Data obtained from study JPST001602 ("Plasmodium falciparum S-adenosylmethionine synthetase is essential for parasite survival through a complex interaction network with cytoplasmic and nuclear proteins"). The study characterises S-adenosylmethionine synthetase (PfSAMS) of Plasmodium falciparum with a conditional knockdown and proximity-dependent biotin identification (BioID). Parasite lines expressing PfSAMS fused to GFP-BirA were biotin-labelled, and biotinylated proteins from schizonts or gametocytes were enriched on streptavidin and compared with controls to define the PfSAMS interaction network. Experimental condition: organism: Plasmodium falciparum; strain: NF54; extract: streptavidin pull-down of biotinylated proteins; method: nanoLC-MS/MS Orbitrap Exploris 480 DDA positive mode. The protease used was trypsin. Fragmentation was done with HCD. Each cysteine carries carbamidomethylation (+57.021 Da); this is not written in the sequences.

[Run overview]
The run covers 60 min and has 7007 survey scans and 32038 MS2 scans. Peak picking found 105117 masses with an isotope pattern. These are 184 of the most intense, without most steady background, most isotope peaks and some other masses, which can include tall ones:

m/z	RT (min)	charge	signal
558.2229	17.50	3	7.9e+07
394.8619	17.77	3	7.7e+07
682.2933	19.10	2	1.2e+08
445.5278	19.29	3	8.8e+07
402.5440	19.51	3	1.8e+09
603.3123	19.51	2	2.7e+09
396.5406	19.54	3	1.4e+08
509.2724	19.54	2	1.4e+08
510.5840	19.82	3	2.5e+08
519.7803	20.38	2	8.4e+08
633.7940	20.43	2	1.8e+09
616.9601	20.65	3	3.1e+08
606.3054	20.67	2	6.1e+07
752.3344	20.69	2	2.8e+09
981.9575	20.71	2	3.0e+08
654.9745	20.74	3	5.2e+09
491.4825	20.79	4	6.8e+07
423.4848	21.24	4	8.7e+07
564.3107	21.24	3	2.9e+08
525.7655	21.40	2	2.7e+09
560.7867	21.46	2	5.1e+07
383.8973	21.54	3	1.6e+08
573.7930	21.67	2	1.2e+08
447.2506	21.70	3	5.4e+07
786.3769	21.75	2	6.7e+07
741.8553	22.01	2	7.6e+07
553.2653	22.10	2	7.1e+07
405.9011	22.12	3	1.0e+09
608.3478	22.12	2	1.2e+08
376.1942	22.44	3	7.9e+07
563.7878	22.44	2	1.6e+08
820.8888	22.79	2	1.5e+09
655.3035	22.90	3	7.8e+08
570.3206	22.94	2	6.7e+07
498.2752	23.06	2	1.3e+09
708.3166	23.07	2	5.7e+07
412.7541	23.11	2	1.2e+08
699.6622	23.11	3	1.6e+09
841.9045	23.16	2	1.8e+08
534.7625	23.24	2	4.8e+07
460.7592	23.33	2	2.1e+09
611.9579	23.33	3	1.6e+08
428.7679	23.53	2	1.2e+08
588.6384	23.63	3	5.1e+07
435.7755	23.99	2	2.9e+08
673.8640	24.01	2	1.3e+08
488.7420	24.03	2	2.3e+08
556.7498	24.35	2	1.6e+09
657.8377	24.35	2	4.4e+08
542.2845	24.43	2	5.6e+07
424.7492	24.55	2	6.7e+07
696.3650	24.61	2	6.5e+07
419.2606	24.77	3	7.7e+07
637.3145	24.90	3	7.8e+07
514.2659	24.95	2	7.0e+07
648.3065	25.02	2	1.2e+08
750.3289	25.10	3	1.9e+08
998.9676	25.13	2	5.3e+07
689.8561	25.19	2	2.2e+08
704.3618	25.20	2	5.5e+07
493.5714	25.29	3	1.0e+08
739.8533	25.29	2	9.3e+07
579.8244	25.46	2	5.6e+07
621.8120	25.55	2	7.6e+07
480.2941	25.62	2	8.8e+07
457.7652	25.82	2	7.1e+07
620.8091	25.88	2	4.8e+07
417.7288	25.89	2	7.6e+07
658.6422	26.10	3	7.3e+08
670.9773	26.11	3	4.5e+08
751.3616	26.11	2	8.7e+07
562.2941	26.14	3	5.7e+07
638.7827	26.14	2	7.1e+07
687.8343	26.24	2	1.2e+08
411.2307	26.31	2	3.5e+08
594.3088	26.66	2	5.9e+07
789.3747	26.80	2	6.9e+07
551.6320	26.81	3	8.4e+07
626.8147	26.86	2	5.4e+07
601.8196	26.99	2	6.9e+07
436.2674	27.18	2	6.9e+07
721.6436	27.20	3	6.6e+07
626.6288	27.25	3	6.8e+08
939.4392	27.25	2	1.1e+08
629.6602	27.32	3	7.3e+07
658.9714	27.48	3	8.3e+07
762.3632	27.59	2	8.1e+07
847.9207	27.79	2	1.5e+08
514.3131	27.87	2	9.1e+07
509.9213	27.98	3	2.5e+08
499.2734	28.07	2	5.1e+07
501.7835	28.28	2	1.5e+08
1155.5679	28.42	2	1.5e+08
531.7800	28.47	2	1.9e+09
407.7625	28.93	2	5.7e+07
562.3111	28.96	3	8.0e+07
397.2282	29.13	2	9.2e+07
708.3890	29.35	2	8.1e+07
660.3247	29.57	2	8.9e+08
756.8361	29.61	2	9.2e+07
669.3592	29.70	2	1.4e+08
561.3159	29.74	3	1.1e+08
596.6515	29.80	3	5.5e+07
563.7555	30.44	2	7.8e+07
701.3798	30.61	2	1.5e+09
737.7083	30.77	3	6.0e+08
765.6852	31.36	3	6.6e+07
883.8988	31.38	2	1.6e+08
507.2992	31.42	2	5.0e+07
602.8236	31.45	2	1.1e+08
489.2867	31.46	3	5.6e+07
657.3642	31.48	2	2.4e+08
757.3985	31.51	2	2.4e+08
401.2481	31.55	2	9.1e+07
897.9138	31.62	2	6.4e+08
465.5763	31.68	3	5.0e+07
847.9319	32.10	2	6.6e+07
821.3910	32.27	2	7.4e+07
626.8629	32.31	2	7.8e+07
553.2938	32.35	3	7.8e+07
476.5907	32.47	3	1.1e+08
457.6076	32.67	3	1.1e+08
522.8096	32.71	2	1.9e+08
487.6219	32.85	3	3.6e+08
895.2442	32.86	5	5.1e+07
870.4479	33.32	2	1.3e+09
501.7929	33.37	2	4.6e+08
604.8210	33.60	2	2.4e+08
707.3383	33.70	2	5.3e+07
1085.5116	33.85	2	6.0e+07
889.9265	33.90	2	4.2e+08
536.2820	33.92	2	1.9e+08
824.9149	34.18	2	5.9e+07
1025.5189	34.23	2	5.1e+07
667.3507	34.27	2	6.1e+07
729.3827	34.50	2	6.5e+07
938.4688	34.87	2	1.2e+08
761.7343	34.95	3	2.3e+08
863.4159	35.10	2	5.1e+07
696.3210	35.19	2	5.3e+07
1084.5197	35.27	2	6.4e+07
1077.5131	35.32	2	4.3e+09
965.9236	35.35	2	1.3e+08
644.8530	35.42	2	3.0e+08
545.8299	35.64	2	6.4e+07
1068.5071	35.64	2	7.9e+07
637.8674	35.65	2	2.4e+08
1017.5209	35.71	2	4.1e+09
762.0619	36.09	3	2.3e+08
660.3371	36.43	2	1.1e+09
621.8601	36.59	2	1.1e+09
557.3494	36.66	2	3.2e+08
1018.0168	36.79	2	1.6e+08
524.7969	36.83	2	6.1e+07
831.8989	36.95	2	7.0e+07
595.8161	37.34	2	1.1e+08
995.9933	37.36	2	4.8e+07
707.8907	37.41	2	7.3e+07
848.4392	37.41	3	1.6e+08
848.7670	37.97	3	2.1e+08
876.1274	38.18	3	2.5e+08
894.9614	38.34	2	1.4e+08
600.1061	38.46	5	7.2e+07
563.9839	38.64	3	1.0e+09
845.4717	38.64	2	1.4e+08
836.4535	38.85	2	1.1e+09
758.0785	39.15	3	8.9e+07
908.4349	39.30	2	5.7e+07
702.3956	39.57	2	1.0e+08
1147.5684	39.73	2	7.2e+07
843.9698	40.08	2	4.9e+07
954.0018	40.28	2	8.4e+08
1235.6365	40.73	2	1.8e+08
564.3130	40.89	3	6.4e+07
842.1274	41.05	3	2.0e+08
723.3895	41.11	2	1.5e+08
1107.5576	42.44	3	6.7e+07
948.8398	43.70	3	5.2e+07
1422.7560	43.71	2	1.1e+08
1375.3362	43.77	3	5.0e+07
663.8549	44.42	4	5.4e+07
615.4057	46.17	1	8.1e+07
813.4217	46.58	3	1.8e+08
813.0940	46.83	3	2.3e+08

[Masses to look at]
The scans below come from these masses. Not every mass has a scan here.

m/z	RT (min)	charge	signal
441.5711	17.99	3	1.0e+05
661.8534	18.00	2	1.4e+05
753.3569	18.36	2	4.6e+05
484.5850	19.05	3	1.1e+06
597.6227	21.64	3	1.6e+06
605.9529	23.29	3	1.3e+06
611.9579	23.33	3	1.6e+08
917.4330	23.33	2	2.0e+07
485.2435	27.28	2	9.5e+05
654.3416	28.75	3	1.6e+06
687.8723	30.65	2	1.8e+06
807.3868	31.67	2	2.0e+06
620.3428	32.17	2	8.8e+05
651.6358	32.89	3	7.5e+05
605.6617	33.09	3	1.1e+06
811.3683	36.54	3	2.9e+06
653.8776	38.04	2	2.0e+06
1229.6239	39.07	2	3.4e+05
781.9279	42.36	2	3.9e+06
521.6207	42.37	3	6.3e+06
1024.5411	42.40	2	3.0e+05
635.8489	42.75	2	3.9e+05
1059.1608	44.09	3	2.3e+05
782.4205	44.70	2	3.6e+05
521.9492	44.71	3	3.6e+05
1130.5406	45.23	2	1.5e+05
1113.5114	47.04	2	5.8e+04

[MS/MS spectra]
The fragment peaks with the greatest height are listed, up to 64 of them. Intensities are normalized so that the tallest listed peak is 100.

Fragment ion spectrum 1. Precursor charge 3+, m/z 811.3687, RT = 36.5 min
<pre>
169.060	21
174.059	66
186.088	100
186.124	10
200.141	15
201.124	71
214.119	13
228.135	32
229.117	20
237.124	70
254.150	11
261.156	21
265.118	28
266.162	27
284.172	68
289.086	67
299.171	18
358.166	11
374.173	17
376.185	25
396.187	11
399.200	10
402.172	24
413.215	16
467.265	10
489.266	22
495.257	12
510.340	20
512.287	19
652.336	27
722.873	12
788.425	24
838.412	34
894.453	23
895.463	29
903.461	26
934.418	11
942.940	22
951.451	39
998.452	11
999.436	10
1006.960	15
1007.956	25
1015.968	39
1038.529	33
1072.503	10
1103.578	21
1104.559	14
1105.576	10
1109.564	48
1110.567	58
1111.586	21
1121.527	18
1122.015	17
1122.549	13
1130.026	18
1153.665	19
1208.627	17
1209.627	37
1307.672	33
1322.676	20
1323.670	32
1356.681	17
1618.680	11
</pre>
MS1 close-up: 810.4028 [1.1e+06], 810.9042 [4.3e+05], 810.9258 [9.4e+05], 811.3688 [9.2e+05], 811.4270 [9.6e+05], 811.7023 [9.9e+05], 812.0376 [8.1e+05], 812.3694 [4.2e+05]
Peaks accounted for: 284.172 (y2); 289.086 (b2); 174.059 (b1); 951.451 (y16++); 1015.968 (y17++); 1307.672 (y11); 266.162 (y2-H2O); 903.461 (y7); 402.172 (b3); 788.425 (y6); 942.940 (y16-NH3++); 1103.578 (y9); 510.340 (y4); 1130.026 (y19++); 1121.527 (y19-NH3++); 374.173 (a3); 1006.960 (y17-H2O++); 722.873 (y12++); 1072.503 (y18++)
Possible identities:
#1 [Acetyl]-MDLENDNNHGFSLDYDLLHK, probability 0.99
Probable second peptide in the scan: ANINVASIWYLDNK (2+, m/z 810.93): 186.088 (b2); 261.156 (y2); 299.171 (b3); 376.185 (y3); 413.215 (b4); 489.266 (y4); 512.287 (b5); 652.336 (y5); 838.412 (y6); 1038.529 (y8); 1109.564 (y9); 1322.676 (y11)

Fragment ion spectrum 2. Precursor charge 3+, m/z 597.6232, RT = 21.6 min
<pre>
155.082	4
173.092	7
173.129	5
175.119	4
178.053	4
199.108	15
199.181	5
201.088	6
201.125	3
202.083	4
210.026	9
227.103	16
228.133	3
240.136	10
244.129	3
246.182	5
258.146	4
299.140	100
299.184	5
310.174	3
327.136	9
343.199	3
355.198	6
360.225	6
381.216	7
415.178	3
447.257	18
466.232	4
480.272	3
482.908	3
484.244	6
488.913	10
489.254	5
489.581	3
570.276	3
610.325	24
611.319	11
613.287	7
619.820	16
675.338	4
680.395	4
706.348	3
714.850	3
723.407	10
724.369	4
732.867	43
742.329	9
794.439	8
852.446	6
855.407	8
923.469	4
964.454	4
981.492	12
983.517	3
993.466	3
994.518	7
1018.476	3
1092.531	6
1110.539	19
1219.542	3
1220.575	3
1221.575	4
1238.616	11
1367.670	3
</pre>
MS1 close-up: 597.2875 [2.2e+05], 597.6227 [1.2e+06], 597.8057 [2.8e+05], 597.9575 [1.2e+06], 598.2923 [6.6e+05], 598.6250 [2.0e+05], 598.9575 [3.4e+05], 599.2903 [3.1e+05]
Peaks accounted for: 299.140 (a2); 732.867 (y12++); 610.325 (y5); 1110.539 (y9); 447.257 (y4); 227.103 (internal-PE); 619.820 (y10++); 199.108 (internal-PE-CO); 981.492 (y8); 1238.616 (y10); 488.913 (y12+++); 723.407 (y6); 240.136 (internal-EK-H2O); 327.136 (b2); 742.329 (internal-PEKEEE); 613.287 (internal-PEKEE); 852.446 (y7); 484.244 (internal-PEKE); 360.225 (y3); 1092.531 (y9-H2O); 355.198 (internal-PEK); 246.182 (y2); 202.083 (internal-SN); 675.338 (y11-H2O++); 258.146 (internal-EK); 964.454 (y8-NH3); 343.199 (y3-NH3); 1367.670 (y11)
Possible identities:
#1 YYPEKEEEIYSNVK, probability 0.99

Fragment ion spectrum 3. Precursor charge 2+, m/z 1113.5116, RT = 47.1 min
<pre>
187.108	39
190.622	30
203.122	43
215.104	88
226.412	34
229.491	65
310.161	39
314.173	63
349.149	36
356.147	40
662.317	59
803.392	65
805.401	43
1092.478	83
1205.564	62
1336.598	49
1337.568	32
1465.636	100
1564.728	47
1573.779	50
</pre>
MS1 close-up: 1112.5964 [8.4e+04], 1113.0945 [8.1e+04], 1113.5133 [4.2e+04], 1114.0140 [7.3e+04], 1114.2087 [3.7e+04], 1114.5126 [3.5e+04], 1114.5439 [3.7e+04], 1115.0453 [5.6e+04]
Peaks accounted for: 1465.636 (y10); 215.104 (b2); 1092.478 (y7); 803.392 (y5); 314.173 (b3); 1205.564 (y8); 662.317 (b6); 1336.598 (y9); 187.108 (a2)
Possible identities:
#1 DVVSNFVEMLCEGK[Biotin]MNK, probability 0.85

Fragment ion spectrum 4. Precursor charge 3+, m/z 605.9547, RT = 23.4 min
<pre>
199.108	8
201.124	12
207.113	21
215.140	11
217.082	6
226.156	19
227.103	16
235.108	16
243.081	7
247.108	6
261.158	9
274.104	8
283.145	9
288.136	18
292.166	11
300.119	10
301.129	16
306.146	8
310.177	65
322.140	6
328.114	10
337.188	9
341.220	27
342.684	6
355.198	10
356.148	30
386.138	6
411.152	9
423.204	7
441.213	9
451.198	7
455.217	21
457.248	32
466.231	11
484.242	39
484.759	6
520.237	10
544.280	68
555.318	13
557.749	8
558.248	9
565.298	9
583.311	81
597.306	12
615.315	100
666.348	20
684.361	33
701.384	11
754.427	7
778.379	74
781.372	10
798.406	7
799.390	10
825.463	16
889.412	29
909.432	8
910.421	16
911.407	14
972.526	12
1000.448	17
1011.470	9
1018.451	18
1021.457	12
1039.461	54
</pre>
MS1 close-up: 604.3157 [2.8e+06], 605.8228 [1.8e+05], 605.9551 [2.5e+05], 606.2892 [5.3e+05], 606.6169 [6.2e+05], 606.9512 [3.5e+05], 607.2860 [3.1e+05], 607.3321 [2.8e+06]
Peaks accounted for: 615.315 (y5); 583.311 (b5); 778.379 (y6); 544.280 (y4); 310.177 (y2); 484.242 (b4); 684.361 (b6); 457.248 (y3); 356.148 (internal-PEE); 889.412 (y7); 207.113 (internal-YA-CO); 455.217 (b8-H2O++); 666.348 (b6-H2O); 226.156 (b2); 1018.451 (y8); 288.136 (internal-ASF-H2O); 1000.448 (y8-H2O); 235.108 (internal-YA); 910.421 (b8-NH3); 227.103 (internal-PE); 555.318 (a5); 201.124 (internal-VT); 1021.457 (b9-NH3); 597.306 (y5-H2O); 292.166 (y2-H2O); 466.231 (b4-H2O); 355.198 (b3); 781.372 (b7-NH3); 565.298 (b5-H2O); 558.248 (y9-H2O++ M+1); 337.188 (b3-H2O); 909.432 (b8-H2O); 557.749 (y9-H2O++); 199.108 (internal-PE-CO); 306.146 (internal-ASF); 798.406 (b7); 342.684 (b6++); 322.140 (internal-YAS)
Possible identities:
#1 KPEEVTNEE[Dehydrated]YASFYK, probability 0.55
#2 KPEEVTNE[Dehydrated]EYASFYK, probability 0.35
Same sequence; the site is what is uncertain.

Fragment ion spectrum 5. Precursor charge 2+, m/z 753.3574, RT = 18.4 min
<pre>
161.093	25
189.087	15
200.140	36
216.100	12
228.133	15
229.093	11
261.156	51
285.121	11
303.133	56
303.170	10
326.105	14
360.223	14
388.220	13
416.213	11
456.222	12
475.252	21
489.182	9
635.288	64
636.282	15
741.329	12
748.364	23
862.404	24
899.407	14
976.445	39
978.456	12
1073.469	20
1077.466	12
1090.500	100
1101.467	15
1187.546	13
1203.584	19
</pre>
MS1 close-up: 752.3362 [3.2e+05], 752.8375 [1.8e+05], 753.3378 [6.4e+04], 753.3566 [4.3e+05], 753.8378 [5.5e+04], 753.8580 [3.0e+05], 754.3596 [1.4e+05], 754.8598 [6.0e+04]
Peaks accounted for: 1090.500 (y9); 635.288 (y5); 303.133 (b3); 261.156 (y2); 976.445 (y8); 200.140 (internal-NI-CO); 161.093 (a2); 862.404 (y7); 748.364 (y6); 475.252 (y4); 1073.469 (y9-NH3); 1203.584 (y10); 189.087 (b2); 228.133 (internal-NI); 360.223 (y3); 388.220 (a4); 456.222 (internal-NINN); 741.329 (b7-NH3); 285.121 (b3-H2O); 416.213 (b4); 229.093 (internal-NN)
Possible identities:
#1 TSNINNNICDVNK, probability 0.99

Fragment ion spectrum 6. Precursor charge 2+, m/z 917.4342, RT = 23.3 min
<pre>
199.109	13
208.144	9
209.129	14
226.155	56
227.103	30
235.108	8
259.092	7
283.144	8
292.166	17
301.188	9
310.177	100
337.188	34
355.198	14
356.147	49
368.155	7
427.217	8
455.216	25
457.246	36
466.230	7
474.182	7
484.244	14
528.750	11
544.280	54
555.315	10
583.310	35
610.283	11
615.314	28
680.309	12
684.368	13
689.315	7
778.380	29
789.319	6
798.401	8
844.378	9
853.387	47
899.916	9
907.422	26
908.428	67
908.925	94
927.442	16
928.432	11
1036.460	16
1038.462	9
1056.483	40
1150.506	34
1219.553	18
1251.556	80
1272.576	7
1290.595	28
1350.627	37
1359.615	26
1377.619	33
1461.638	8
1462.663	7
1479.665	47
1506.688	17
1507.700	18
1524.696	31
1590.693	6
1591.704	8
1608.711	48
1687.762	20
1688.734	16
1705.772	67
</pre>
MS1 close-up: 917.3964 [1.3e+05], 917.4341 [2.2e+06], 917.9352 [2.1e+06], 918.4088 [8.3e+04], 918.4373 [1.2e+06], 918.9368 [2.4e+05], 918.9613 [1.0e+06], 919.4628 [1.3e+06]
Peaks accounted for: 310.177 (y2); 908.925 (prec-NH3++); 1251.556 (y10); 1705.772 (y14); 908.428 (prec-H2O++); 226.155 (b2); 544.280 (y4); 356.147 (internal-PEE); 1608.711 (y13); 1479.665 (y12); 853.387 (y14++); 1056.483 (b9); 1350.627 (y11); 457.246 (y3); 583.310 (b5); 1150.506 (y9); 337.188 (b3-H2O); 1377.619 (b12); 1524.696 (b13); 227.103 (internal-PE); 778.380 (y6); 615.314 (y5); 1290.595 (b11); 1359.615 (b12-H2O); 907.422 (y7); 455.216 (b8-H2O++); 1687.762 (b14); 1219.553 (b10); 1507.700 (b13-H2O M+1); 292.166 (y2-H2O); 1506.688 (b13-H2O); 1036.460 (y8); 1688.734 (y14-NH3); 927.442 (b8); 209.129 (b2-NH3); 484.244 (b4); 355.198 (b3); 199.109 (internal-PE-CO); 680.309 (b12-H2O++); 528.750 (b9++); 610.283 (b10++); 555.315 (a5); 208.144 (b2-H2O); 844.378 (b14++); 798.401 (b7); 1591.704 (y13-NH3); 235.108 (internal-YA); 1272.576 (b11-H2O); 466.230 (b4-H2O); 259.092 (internal-EE); 689.315 (b12++); 474.182 (internal-TNEE); 1590.693 (y13-H2O)
Possible identities:
#1 KPEEVTNEEYASFYK, probability 0.99

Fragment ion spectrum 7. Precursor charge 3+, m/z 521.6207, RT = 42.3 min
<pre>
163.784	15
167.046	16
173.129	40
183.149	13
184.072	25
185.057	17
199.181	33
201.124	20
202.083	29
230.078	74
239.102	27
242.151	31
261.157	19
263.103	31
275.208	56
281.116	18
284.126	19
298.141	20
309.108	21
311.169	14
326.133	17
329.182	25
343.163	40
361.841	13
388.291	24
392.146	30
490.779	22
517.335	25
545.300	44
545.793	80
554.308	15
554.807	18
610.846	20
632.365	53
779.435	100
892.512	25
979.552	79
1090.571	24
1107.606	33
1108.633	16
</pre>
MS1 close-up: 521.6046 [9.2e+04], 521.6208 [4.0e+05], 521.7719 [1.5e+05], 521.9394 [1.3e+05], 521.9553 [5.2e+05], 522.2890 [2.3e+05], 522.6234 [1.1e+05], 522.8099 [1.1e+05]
Peaks accounted for: 779.435 (y6); 545.793 (y9-NH3++); 979.552 (y8); 230.078 (b2); 275.208 (y2); 632.365 (y5); 545.300 (y9-H2O++); 173.129 (internal-SL-CO); 343.163 (b3); 1107.606 (y9); 242.151 (internal-LQ); 263.103 (internal-FD); 392.146 (internal-FDE); 202.083 (a2); 517.335 (y4); 329.182 (internal-LQS); 892.512 (y7); 1090.571 (y9-NH3); 388.291 (y3); 610.846 (y10++); 201.124 (internal-SL); 554.807 (y9++ M+1); 326.133 (b3-NH3); 554.308 (y9++)
Possible identities:
#1 NDLLQSLFDEIKK, probability 0.99

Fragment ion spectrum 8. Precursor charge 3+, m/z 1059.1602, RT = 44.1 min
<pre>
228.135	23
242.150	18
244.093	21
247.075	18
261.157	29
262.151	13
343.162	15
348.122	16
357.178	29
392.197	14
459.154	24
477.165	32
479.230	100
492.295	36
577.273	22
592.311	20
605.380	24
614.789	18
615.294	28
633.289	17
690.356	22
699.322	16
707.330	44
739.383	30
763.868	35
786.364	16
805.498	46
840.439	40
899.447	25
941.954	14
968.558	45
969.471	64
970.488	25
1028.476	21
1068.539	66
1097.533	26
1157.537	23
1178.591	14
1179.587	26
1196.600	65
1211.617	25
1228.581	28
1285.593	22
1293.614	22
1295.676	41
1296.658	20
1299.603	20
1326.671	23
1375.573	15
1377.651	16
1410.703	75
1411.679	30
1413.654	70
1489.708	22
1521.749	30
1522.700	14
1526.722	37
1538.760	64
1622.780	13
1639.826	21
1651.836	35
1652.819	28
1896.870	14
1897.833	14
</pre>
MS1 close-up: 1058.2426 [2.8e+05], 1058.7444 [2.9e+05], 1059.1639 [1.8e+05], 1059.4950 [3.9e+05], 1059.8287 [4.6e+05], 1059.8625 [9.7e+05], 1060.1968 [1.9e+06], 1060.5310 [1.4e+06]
Peaks accounted for: 805.498 (y7); 968.558 (y8); 492.295 (y4); 477.165 (b4); 459.154 (b4-H2O); 605.380 (y5); 1326.671 (y11); 1293.614 (y21++); 1489.708 (y12); 247.075 (b2); 348.122 (b3); 786.364 (b13++); 1522.700 (y25++); 1896.870 (y15)
Possible identities:
#1 MDTEIPIDHNIYEDYDNEYSLLGFLR, probability 0.99
Probable second peptide in the scan: IKEEDGNIEEAANILQDVQVETFISMNK (3+, m/z 1059.86): 261.157 (y2); 392.197 (y3); 479.230 (y4); 592.311 (y5); 739.383 (y6); 899.447 (b8); 969.471 (y8); 1068.539 (y9); 1157.537 (b10); 1196.600 (y10); 1295.676 (y11); 1299.603 (b12); 1410.703 (y12); 1413.654 (b13); 1538.760 (y13); 1639.826 (b15); 1651.836 (y14)

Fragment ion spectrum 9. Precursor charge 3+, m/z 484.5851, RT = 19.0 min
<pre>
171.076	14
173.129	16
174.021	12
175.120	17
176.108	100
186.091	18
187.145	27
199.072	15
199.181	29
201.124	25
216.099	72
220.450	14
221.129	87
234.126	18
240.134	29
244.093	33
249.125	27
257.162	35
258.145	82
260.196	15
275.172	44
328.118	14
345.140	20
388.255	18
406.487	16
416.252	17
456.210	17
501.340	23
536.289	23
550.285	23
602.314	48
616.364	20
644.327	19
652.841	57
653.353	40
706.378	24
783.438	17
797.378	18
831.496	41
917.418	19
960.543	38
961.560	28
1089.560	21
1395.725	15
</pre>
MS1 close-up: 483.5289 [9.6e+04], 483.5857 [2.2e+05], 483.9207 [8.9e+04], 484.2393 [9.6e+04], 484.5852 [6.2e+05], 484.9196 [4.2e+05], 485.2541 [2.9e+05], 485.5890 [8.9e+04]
Peaks accounted for: 221.129 (a2); 258.145 (y2-NH3); 216.099 (internal-TN); 652.841 (y11++); 602.314 (y10++); 275.172 (y2); 831.496 (y7); 960.543 (y8); 257.162 (y2-H2O); 244.093 (internal-NE); 249.125 (b2); 536.289 (y9-H2O++); 501.340 (y4); 345.140 (internal-TNE); 616.364 (y5); 644.327 (y11-NH3++); 388.255 (y3); 416.252 (y7++)
Possible identities:
#1 FTNEESKDLIQK, probability 0.99

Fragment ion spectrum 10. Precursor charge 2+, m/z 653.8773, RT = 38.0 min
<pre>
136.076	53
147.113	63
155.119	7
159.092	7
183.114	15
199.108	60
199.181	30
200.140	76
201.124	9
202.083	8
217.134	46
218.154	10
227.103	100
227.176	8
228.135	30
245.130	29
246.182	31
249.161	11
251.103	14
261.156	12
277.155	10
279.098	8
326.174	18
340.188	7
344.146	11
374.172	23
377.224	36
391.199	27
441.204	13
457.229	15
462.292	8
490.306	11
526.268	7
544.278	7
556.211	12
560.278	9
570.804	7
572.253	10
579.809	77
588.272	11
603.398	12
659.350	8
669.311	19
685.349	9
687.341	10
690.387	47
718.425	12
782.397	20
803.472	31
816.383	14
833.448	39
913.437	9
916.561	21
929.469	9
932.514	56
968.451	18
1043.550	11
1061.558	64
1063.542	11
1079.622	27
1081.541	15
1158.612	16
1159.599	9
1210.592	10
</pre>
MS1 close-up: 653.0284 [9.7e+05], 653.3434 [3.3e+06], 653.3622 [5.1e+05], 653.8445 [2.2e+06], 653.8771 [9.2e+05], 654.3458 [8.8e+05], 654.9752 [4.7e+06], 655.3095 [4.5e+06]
Peaks accounted for: 200.140 (a2); 147.113 (y1); 136.076 (immonium Y); 690.387 (y6); 803.472 (y7); 228.135 (b2); 391.199 (b3); 1079.622 (y9); 374.172 (b3-NH3); 916.561 (y8); 462.292 (y4); 544.278 (internal-PMTTI)
Possible identities:
#1 NLYILPMTTIK, probability 0.99
Probable second peptide in the scan: FPEVDDLIMVK (2+, m/z 653.34): 245.130 (b2); 246.182 (y2); 377.224 (y3); 490.306 (y4); 588.272 (b5); 816.383 (b7); 833.448 (y7); 929.469 (b8); 932.514 (y8); 1061.558 (y9); 1158.612 (y10)

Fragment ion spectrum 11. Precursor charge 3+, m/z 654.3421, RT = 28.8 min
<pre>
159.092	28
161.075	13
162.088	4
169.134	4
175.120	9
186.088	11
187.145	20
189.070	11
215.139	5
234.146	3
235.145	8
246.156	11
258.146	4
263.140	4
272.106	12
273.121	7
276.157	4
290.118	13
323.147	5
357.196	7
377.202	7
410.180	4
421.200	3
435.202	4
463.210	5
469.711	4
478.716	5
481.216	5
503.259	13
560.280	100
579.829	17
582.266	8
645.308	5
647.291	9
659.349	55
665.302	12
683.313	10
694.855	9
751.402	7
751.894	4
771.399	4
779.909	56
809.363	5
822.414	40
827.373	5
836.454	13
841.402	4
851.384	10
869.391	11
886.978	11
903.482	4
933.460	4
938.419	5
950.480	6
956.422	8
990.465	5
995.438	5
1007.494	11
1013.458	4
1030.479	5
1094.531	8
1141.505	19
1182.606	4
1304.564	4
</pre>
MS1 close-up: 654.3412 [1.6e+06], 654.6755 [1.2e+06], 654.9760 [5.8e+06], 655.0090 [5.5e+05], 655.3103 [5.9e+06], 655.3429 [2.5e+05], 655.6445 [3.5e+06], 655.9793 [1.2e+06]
Peaks accounted for: 779.909 (y14++); 579.829 (y10++); 836.454 (y15++); 161.075 (a2); 290.118 (b3); 272.106 (b3-H2O); 886.978 (y16++); 189.070 (b2); 694.855 (y12++); 377.202 (y3); 751.402 (y13++); 258.146 (y2-H2O); 903.482 (y8); 276.157 (y2); 771.399 (y14-NH3++)
Possible identities:
#1 GMTIGIDDVRPSQTLTEK, probability 0.99
Probable second peptide in the scan: NAHSATTWSGQYVGGAEAR (3+, m/z 654.98): 175.120 (y1); 186.088 (b2); 246.156 (y2); 323.147 (b3); 410.180 (b4); 481.216 (b5); 503.259 (y5); 560.280 (y6); 582.266 (b6); 659.349 (y7); 683.313 (b7); 822.414 (y8); 869.391 (b8); 956.422 (b9); 1007.494 (y10); 1094.531 (y11); 1141.505 (b11); 1304.564 (b12)

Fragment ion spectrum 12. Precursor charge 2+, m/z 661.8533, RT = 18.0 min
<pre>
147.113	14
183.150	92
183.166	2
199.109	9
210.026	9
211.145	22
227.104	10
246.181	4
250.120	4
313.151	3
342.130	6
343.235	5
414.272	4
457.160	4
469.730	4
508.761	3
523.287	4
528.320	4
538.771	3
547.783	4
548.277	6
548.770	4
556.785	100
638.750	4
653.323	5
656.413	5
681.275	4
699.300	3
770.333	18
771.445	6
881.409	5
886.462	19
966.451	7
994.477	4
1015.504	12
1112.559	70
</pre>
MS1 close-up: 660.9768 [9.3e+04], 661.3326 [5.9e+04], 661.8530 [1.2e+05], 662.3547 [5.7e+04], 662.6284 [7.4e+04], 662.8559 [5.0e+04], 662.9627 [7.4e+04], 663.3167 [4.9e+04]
Peaks accounted for: 556.785 (y10++); 183.150 (a2); 1112.559 (y10); 211.145 (b2); 886.462 (y8); 147.113 (y1); 1015.504 (y9); 227.104 (internal-PE); 199.109 (internal-PE-CO); 771.445 (y7); 342.130 (internal-PED); 548.277 (y10-NH3++); 656.413 (y6); 343.235 (y3); 414.272 (y4); 457.160 (internal-PEDD); 547.783 (y10-H2O++); 528.320 (y5); 246.181 (y2); 699.300 (internal-PEDDKN)
Possible identities:
#1 PIPEDDKNAPVK, probability 0.99

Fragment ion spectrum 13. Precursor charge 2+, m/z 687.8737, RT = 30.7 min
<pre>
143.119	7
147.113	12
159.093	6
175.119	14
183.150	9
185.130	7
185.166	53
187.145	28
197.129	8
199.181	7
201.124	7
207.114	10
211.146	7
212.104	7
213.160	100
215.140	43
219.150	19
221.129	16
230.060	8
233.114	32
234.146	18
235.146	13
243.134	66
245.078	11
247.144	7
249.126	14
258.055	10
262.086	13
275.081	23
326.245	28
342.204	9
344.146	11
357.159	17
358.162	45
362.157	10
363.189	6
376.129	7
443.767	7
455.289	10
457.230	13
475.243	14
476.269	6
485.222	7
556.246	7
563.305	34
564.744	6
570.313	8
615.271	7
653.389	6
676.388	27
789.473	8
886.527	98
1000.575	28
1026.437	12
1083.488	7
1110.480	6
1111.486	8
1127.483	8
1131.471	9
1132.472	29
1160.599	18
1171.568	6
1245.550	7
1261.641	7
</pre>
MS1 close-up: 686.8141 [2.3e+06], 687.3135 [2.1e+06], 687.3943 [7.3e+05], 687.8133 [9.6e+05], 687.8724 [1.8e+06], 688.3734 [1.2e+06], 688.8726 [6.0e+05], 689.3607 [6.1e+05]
Peaks accounted for: 886.527 (y8); 215.140 (b2); 563.305 (y5); 1000.575 (y9); 187.145 (a2); 676.388 (y6); 1160.599 (y10); 234.146 (y2); 357.159 (b3-H2O); 147.113 (y1); 197.129 (b2-H2O); 789.473 (y7); 443.767 (y8++); 1261.641 (y11); 485.222 (internal-CNPI); 376.129 (internal-TCN); 476.269 (y4); 363.189 (y3); 653.389 (internal-PIISLE)
Possible identities:
#1 ITCNPIISLESK, probability 0.99

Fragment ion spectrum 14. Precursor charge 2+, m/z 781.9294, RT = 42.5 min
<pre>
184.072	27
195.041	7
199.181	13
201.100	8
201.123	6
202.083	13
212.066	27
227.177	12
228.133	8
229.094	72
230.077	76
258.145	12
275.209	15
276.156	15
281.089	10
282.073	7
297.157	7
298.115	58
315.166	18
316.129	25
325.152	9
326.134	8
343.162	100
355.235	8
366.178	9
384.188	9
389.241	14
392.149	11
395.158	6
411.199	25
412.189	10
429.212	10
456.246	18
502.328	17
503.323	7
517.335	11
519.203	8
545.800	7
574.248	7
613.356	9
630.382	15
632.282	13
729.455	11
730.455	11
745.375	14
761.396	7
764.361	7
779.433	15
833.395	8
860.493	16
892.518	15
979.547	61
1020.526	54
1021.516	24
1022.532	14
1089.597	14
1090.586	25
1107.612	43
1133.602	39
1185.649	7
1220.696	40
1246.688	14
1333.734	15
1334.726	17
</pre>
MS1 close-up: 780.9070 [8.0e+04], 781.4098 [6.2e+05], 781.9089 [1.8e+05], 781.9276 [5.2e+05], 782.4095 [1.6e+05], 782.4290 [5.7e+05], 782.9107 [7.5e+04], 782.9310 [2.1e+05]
The same neutral mass as scan 7, at another charge and at about the same time. Recurring here: that scan's b2, b3, y2, y4, y6, y7, y8 and y9.
Peaks accounted for: 343.162 (b3); 230.077 (b2); 979.547 (y8); 1107.612 (y9); 1220.696 (y10); 212.066 (b2-H2O); 1090.586 (y9-NH3); 315.166 (a3); 456.246 (b4); 779.433 (y6); 275.209 (y2); 892.518 (y7); 1089.597 (y9-H2O); 202.083 (a2); 199.181 (internal-LL-CO); 227.177 (internal-LL); 392.149 (internal-FDE); 517.335 (y4); 325.152 (b3-H2O); 326.134 (b3-NH3); 355.235 (internal-LLQ); 545.800 (y9-NH3++); 201.123 (internal-SL)
Possible identities:
#1 NDLLQSLFDEIKK, probability 0.99
Probable second peptide in the scan: NNSLLCMVQLIEK (2+, m/z 781.41): 229.094 (b2); 276.156 (y2); 316.129 (b3); 389.241 (y3); 429.212 (b4); 502.328 (y4); 630.382 (y5); 729.455 (y6); 860.493 (y7); 1020.526 (y8); 1133.602 (y9); 1246.688 (y10); 1333.734 (y11)

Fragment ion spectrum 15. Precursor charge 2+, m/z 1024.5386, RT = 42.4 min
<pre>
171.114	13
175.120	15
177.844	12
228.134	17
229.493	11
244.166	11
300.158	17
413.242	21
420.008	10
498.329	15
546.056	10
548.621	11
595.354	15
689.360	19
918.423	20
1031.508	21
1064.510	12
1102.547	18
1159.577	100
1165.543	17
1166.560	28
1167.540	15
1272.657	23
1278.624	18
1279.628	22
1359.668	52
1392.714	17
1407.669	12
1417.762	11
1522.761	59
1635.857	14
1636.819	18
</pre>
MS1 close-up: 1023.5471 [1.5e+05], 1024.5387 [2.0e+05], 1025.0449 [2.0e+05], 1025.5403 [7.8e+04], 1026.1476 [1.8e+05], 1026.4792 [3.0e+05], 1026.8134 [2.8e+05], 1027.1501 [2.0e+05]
Peaks accounted for: 1159.577 (y11); 1522.761 (y14); 1359.668 (y13); 1272.657 (y12); 413.242 (b4); 1031.508 (y9); 918.423 (y8); 689.360 (y6); 1102.547 (y10); 228.134 (internal-LN); 300.158 (b3); 175.120 (y1); 1635.857 (y15); 171.114 (b2)
Possible identities:
#1 GLELLYSLGALNDEGNLTR, probability 0.99

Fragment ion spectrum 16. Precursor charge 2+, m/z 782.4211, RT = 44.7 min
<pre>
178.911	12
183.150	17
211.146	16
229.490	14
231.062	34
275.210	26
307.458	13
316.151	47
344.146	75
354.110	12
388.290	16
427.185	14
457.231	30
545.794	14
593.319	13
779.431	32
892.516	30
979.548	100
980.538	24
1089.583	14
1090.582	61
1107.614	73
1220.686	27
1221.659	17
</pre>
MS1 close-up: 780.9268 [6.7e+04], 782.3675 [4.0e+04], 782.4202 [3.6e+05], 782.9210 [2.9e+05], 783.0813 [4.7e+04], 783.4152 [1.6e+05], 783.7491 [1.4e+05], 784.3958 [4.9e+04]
Against scan 14, the neutral mass is about 0.98 Da heavier. Recurring here: that scan's y2, y6, y7, y8, y9 and y10. Moved by the same mass: scan 14's b2 to 231.062, b3 to 344.146, b4 to 457.231.
Peaks accounted for: 979.548 (y8); 344.146 (b3); 1107.614 (y9); 1090.582 (y9-NH3); 316.151 (a3); 231.062 (b2); 779.431 (y6); 457.231 (b4); 892.516 (y7); 1220.686 (y10); 275.210 (y2); 388.290 (y3); 545.794 (y9-NH3++)
Possible identities:
#1 N[Deamidated]DLLQSLFDEIKK, probability 0.95

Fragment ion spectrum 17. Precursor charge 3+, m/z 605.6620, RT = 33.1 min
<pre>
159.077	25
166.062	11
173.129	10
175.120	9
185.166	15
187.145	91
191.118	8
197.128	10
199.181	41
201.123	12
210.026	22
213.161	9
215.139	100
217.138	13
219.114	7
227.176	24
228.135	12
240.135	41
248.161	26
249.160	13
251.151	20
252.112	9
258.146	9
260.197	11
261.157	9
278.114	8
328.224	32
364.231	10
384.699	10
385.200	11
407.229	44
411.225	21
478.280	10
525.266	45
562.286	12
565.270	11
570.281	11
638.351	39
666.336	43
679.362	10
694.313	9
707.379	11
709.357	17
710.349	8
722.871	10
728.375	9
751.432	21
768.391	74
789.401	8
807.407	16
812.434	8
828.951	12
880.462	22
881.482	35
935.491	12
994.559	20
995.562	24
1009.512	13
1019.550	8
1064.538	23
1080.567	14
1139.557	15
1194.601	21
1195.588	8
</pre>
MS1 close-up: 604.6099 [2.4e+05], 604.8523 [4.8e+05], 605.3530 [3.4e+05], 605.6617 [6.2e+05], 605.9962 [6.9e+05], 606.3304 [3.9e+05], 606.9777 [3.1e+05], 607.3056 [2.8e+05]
Peaks accounted for: 525.266 (y4); 666.336 (y11++); 240.135 (b3-H2O); 638.351 (y5); 248.161 (y2); 159.077 (b2); 1064.538 (b10); 880.462 (y7); 411.225 (y3); 751.432 (y6); 1194.601 (y10); 1080.567 (y9); 1009.512 (y8); 935.491 (b9); 828.951 (y14++); 722.871 (y12++); 364.231 (internal-LLH); 478.280 (internal-LLHN); 258.146 (b3)
Possible identities:
#1 GTVLLHNAEELINYTK, probability 0.99
Probable second peptide in the scan: TLIIPTYPYK (2+, m/z 604.85): 215.139 (b2); 328.224 (b3); 407.229 (y3); 768.391 (y6); 881.482 (y7); 994.559 (y8)

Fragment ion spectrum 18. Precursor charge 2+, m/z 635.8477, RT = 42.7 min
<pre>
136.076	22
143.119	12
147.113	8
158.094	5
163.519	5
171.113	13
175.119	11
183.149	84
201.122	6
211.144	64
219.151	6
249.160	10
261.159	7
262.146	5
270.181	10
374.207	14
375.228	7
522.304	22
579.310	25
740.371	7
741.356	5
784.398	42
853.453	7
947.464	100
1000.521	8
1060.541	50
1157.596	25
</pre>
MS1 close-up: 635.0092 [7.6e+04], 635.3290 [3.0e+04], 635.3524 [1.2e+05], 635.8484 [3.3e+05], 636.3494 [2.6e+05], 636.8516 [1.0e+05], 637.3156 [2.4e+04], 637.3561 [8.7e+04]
Peaks accounted for: 947.464 (y7); 183.149 (a2); 211.144 (b2); 1060.541 (y8); 784.398 (y6); 579.310 (y9++); 1157.596 (y9); 136.076 (immonium Y); 522.304 (y4); 374.207 (internal-PLY); 175.119 (y1); 261.159 (internal-FL); 375.228 (y3); 201.122 (internal-LS); 158.094 (y1-NH3); 262.146 (y2)
Possible identities:
#1 IPLYFDFLSR, probability 0.99

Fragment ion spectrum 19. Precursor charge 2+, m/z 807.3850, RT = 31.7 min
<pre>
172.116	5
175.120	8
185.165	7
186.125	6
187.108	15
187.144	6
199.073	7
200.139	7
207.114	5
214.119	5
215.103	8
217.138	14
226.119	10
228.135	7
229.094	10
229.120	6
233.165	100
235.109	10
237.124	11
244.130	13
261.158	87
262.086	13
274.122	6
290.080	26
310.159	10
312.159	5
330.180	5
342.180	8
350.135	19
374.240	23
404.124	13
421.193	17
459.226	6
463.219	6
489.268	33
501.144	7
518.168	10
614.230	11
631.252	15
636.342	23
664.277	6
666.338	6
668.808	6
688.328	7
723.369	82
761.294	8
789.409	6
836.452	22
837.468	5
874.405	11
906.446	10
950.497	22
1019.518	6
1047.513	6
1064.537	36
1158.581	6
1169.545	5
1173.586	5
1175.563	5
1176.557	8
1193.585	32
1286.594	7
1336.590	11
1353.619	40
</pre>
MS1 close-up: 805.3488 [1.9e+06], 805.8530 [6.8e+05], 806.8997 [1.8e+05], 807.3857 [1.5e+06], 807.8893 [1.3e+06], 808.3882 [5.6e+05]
Peaks accounted for: 233.165 (a2); 261.158 (b2); 723.369 (y6); 1353.619 (b11); 1064.537 (y9); 489.268 (y4); 1193.585 (y10); 290.080 (internal-CE); 374.240 (y3); 636.342 (y5); 836.452 (y7); 950.497 (y8); 350.135 (internal-SFD); 421.193 (b3); 404.124 (internal-CEN); 244.130 (y2-NH3); 262.086 (internal-CE-CO); 1336.590 (b11-NH3); 229.094 (internal-NN); 235.109 (internal-SF); 518.168 (internal-CENN); 761.294 (b6-NH3); 1176.557 (y10-NH3); 342.180 (internal-NNI); 228.135 (internal-NI); 200.139 (internal-NI-CO); 229.120 (internal-DI); 664.277 (b5); 463.219 (internal-ISFD); 274.122 (internal-LC); 1047.513 (y9-NH3); 207.114 (internal-SF-CO); 1175.563 (y10-H2O)
Possible identities:
#1 FLCENNISFDINK, probability 0.99

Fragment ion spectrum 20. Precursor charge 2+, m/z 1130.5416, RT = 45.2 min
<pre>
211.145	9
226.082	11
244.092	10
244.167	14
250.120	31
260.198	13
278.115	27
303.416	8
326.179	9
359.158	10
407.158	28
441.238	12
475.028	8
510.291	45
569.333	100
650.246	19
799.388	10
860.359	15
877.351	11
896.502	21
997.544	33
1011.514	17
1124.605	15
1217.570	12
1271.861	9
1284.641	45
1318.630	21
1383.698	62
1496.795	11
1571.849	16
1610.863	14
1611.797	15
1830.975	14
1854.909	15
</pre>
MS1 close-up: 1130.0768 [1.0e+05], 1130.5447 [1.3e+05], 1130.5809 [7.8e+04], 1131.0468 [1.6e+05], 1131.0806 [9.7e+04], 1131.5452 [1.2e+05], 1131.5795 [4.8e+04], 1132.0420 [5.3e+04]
Peaks accounted for: 1383.698 (y11); 1284.641 (y10); 510.291 (y4); 250.120 (a2); 407.158 (b3); 278.115 (b2); 896.502 (y7); 650.246 (b5); 1011.514 (y8); 1124.605 (y9); 260.198 (y2); 1496.795 (y12); 226.082 (internal-EN-H2O); 244.092 (internal-EN)
Possible identities:
#1 NYENENIVCLDCLISYLK, probability 0.99

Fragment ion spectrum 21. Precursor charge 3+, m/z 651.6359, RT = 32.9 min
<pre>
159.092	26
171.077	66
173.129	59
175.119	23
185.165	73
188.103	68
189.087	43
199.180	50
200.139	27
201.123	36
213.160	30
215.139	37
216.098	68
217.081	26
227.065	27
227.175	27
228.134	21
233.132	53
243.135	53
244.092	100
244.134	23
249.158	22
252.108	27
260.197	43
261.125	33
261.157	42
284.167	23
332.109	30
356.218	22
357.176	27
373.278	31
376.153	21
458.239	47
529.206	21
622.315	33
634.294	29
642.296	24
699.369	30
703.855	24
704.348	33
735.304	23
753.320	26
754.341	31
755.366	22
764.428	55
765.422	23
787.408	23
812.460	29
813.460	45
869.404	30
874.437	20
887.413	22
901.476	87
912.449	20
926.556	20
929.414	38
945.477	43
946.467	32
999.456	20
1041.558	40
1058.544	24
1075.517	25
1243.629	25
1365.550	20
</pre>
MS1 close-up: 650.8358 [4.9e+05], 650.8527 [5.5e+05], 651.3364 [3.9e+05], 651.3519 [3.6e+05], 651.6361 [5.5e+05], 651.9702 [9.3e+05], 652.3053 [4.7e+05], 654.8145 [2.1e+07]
Peaks accounted for: 901.476 (y7); 216.098 (b2); 188.103 (a2); 764.428 (y6); 260.197 (y2); 622.315 (y10++); 373.278 (y3); 332.109 (internal-TDD); 869.404 (y14++); 1243.629 (y10); 703.855 (y11++); 529.206 (internal-HFED)
Possible identities:
#1 NTDDTYDNIHFEDILK, probability 0.90

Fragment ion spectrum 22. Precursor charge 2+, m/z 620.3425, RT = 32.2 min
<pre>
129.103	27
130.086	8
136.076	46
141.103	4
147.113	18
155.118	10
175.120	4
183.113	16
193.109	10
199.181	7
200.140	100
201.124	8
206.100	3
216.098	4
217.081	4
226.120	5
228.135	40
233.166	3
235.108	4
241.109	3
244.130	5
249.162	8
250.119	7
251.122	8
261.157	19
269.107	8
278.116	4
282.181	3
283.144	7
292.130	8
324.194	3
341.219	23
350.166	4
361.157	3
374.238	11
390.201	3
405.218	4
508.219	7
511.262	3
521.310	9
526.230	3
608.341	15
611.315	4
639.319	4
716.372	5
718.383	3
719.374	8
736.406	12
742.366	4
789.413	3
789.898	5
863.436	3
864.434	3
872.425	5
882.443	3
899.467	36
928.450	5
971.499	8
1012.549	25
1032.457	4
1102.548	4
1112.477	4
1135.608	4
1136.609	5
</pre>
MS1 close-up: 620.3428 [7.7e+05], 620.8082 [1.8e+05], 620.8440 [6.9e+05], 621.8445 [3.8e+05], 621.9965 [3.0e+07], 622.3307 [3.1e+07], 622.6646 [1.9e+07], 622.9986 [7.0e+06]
Peaks accounted for: 200.140 (a2); 136.076 (immonium Y); 228.135 (b2); 899.467 (y7); 129.103 (y1-H2O); 1012.549 (y8); 341.219 (b3); 261.157 (y2); 147.113 (y1); 608.341 (y5); 736.406 (y6); 374.238 (y3); 521.310 (y4); 130.086 (y1-NH3); 719.374 (b6); 292.130 (internal-YQ); 244.130 (y2-NH3); 216.098 (internal-QS); 235.108 (internal-SF); 882.443 (y7-NH3); 324.194 (b3-NH3); 526.230 (internal-YQSF)
Possible identities:
#1 NLLYQSFINK, probability 0.99

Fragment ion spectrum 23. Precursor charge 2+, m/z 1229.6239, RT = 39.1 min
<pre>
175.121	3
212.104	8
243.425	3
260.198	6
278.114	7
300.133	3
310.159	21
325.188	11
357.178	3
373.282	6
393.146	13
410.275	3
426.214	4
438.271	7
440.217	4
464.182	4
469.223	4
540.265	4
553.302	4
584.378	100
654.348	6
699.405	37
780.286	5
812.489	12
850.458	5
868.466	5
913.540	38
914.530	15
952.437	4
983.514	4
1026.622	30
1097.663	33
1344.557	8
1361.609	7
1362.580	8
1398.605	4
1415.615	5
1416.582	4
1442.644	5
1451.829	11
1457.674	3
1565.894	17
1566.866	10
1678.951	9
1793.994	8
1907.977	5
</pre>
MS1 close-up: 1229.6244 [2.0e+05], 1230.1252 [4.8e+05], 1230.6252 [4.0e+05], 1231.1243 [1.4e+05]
Peaks accounted for: 584.378 (y5); 913.540 (y8); 699.405 (y6); 1097.663 (y10); 1026.622 (y9); 1565.894 (y12); 393.146 (b3); 812.489 (y7); 325.188 (internal-PNL); 1451.829 (y11); 1678.951 (y13); 1344.557 (b10-NH3); 212.104 (internal-PN); 1793.994 (y14); 278.114 (b2); 438.271 (internal-PNLL); 260.198 (y2); 373.282 (y3); 780.286 (b7); 1415.615 (b11-NH3); 469.223 (internal-NK[Biotin]); 440.217 (internal-IDPN); 464.182 (b4); 540.265 (internal-NK[Biotin]A)
Possible identities:
#1 YNDASNDLNK[Biotin]ALTIDPNLLK, probability 0.90

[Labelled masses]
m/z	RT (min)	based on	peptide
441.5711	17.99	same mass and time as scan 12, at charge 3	PIPEDDKNAPVK
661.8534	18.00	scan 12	PIPEDDKNAPVK
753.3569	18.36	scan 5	TSNINNNICDVNK
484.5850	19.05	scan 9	FTNEESKDLIQK
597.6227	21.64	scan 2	YYPEKEEEIYSNVK
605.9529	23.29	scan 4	KPEEVTNEE[Dehydrated]YASFYK (site uncertain)
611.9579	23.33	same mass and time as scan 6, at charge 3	KPEEVTNEEYASFYK
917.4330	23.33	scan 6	KPEEVTNEEYASFYK
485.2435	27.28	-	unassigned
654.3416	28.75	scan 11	GMTIGIDDVRPSQTLTEK
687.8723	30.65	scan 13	ITCNPIISLESK
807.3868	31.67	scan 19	FLCENNISFDINK
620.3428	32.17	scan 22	NLLYQSFINK
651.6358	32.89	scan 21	NTDDTYDNIHFEDILK
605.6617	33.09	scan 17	GTVLLHNAEELINYTK
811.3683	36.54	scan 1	[Acetyl]-MDLENDNNHGFSLDYDLLHK
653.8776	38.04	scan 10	NLYILPMTTIK
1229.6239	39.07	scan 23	YNDASNDLNK[Biotin]ALTIDPNLLK
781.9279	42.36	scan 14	NDLLQSLFDEIKK
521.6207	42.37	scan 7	NDLLQSLFDEIKK
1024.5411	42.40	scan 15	GLELLYSLGALNDEGNLTR
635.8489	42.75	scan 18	IPLYFDFLSR
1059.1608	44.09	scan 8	MDTEIPIDHNIYEDYDNEYSLLGFLR
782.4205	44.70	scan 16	N[Deamidated]DLLQSLFDEIKK
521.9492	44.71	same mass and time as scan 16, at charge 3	N[Deamidated]DLLQSLFDEIKK
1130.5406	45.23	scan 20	NYENENIVCLDCLISYLK
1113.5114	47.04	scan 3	DVVSNFVEMLCEGK[Biotin]MNK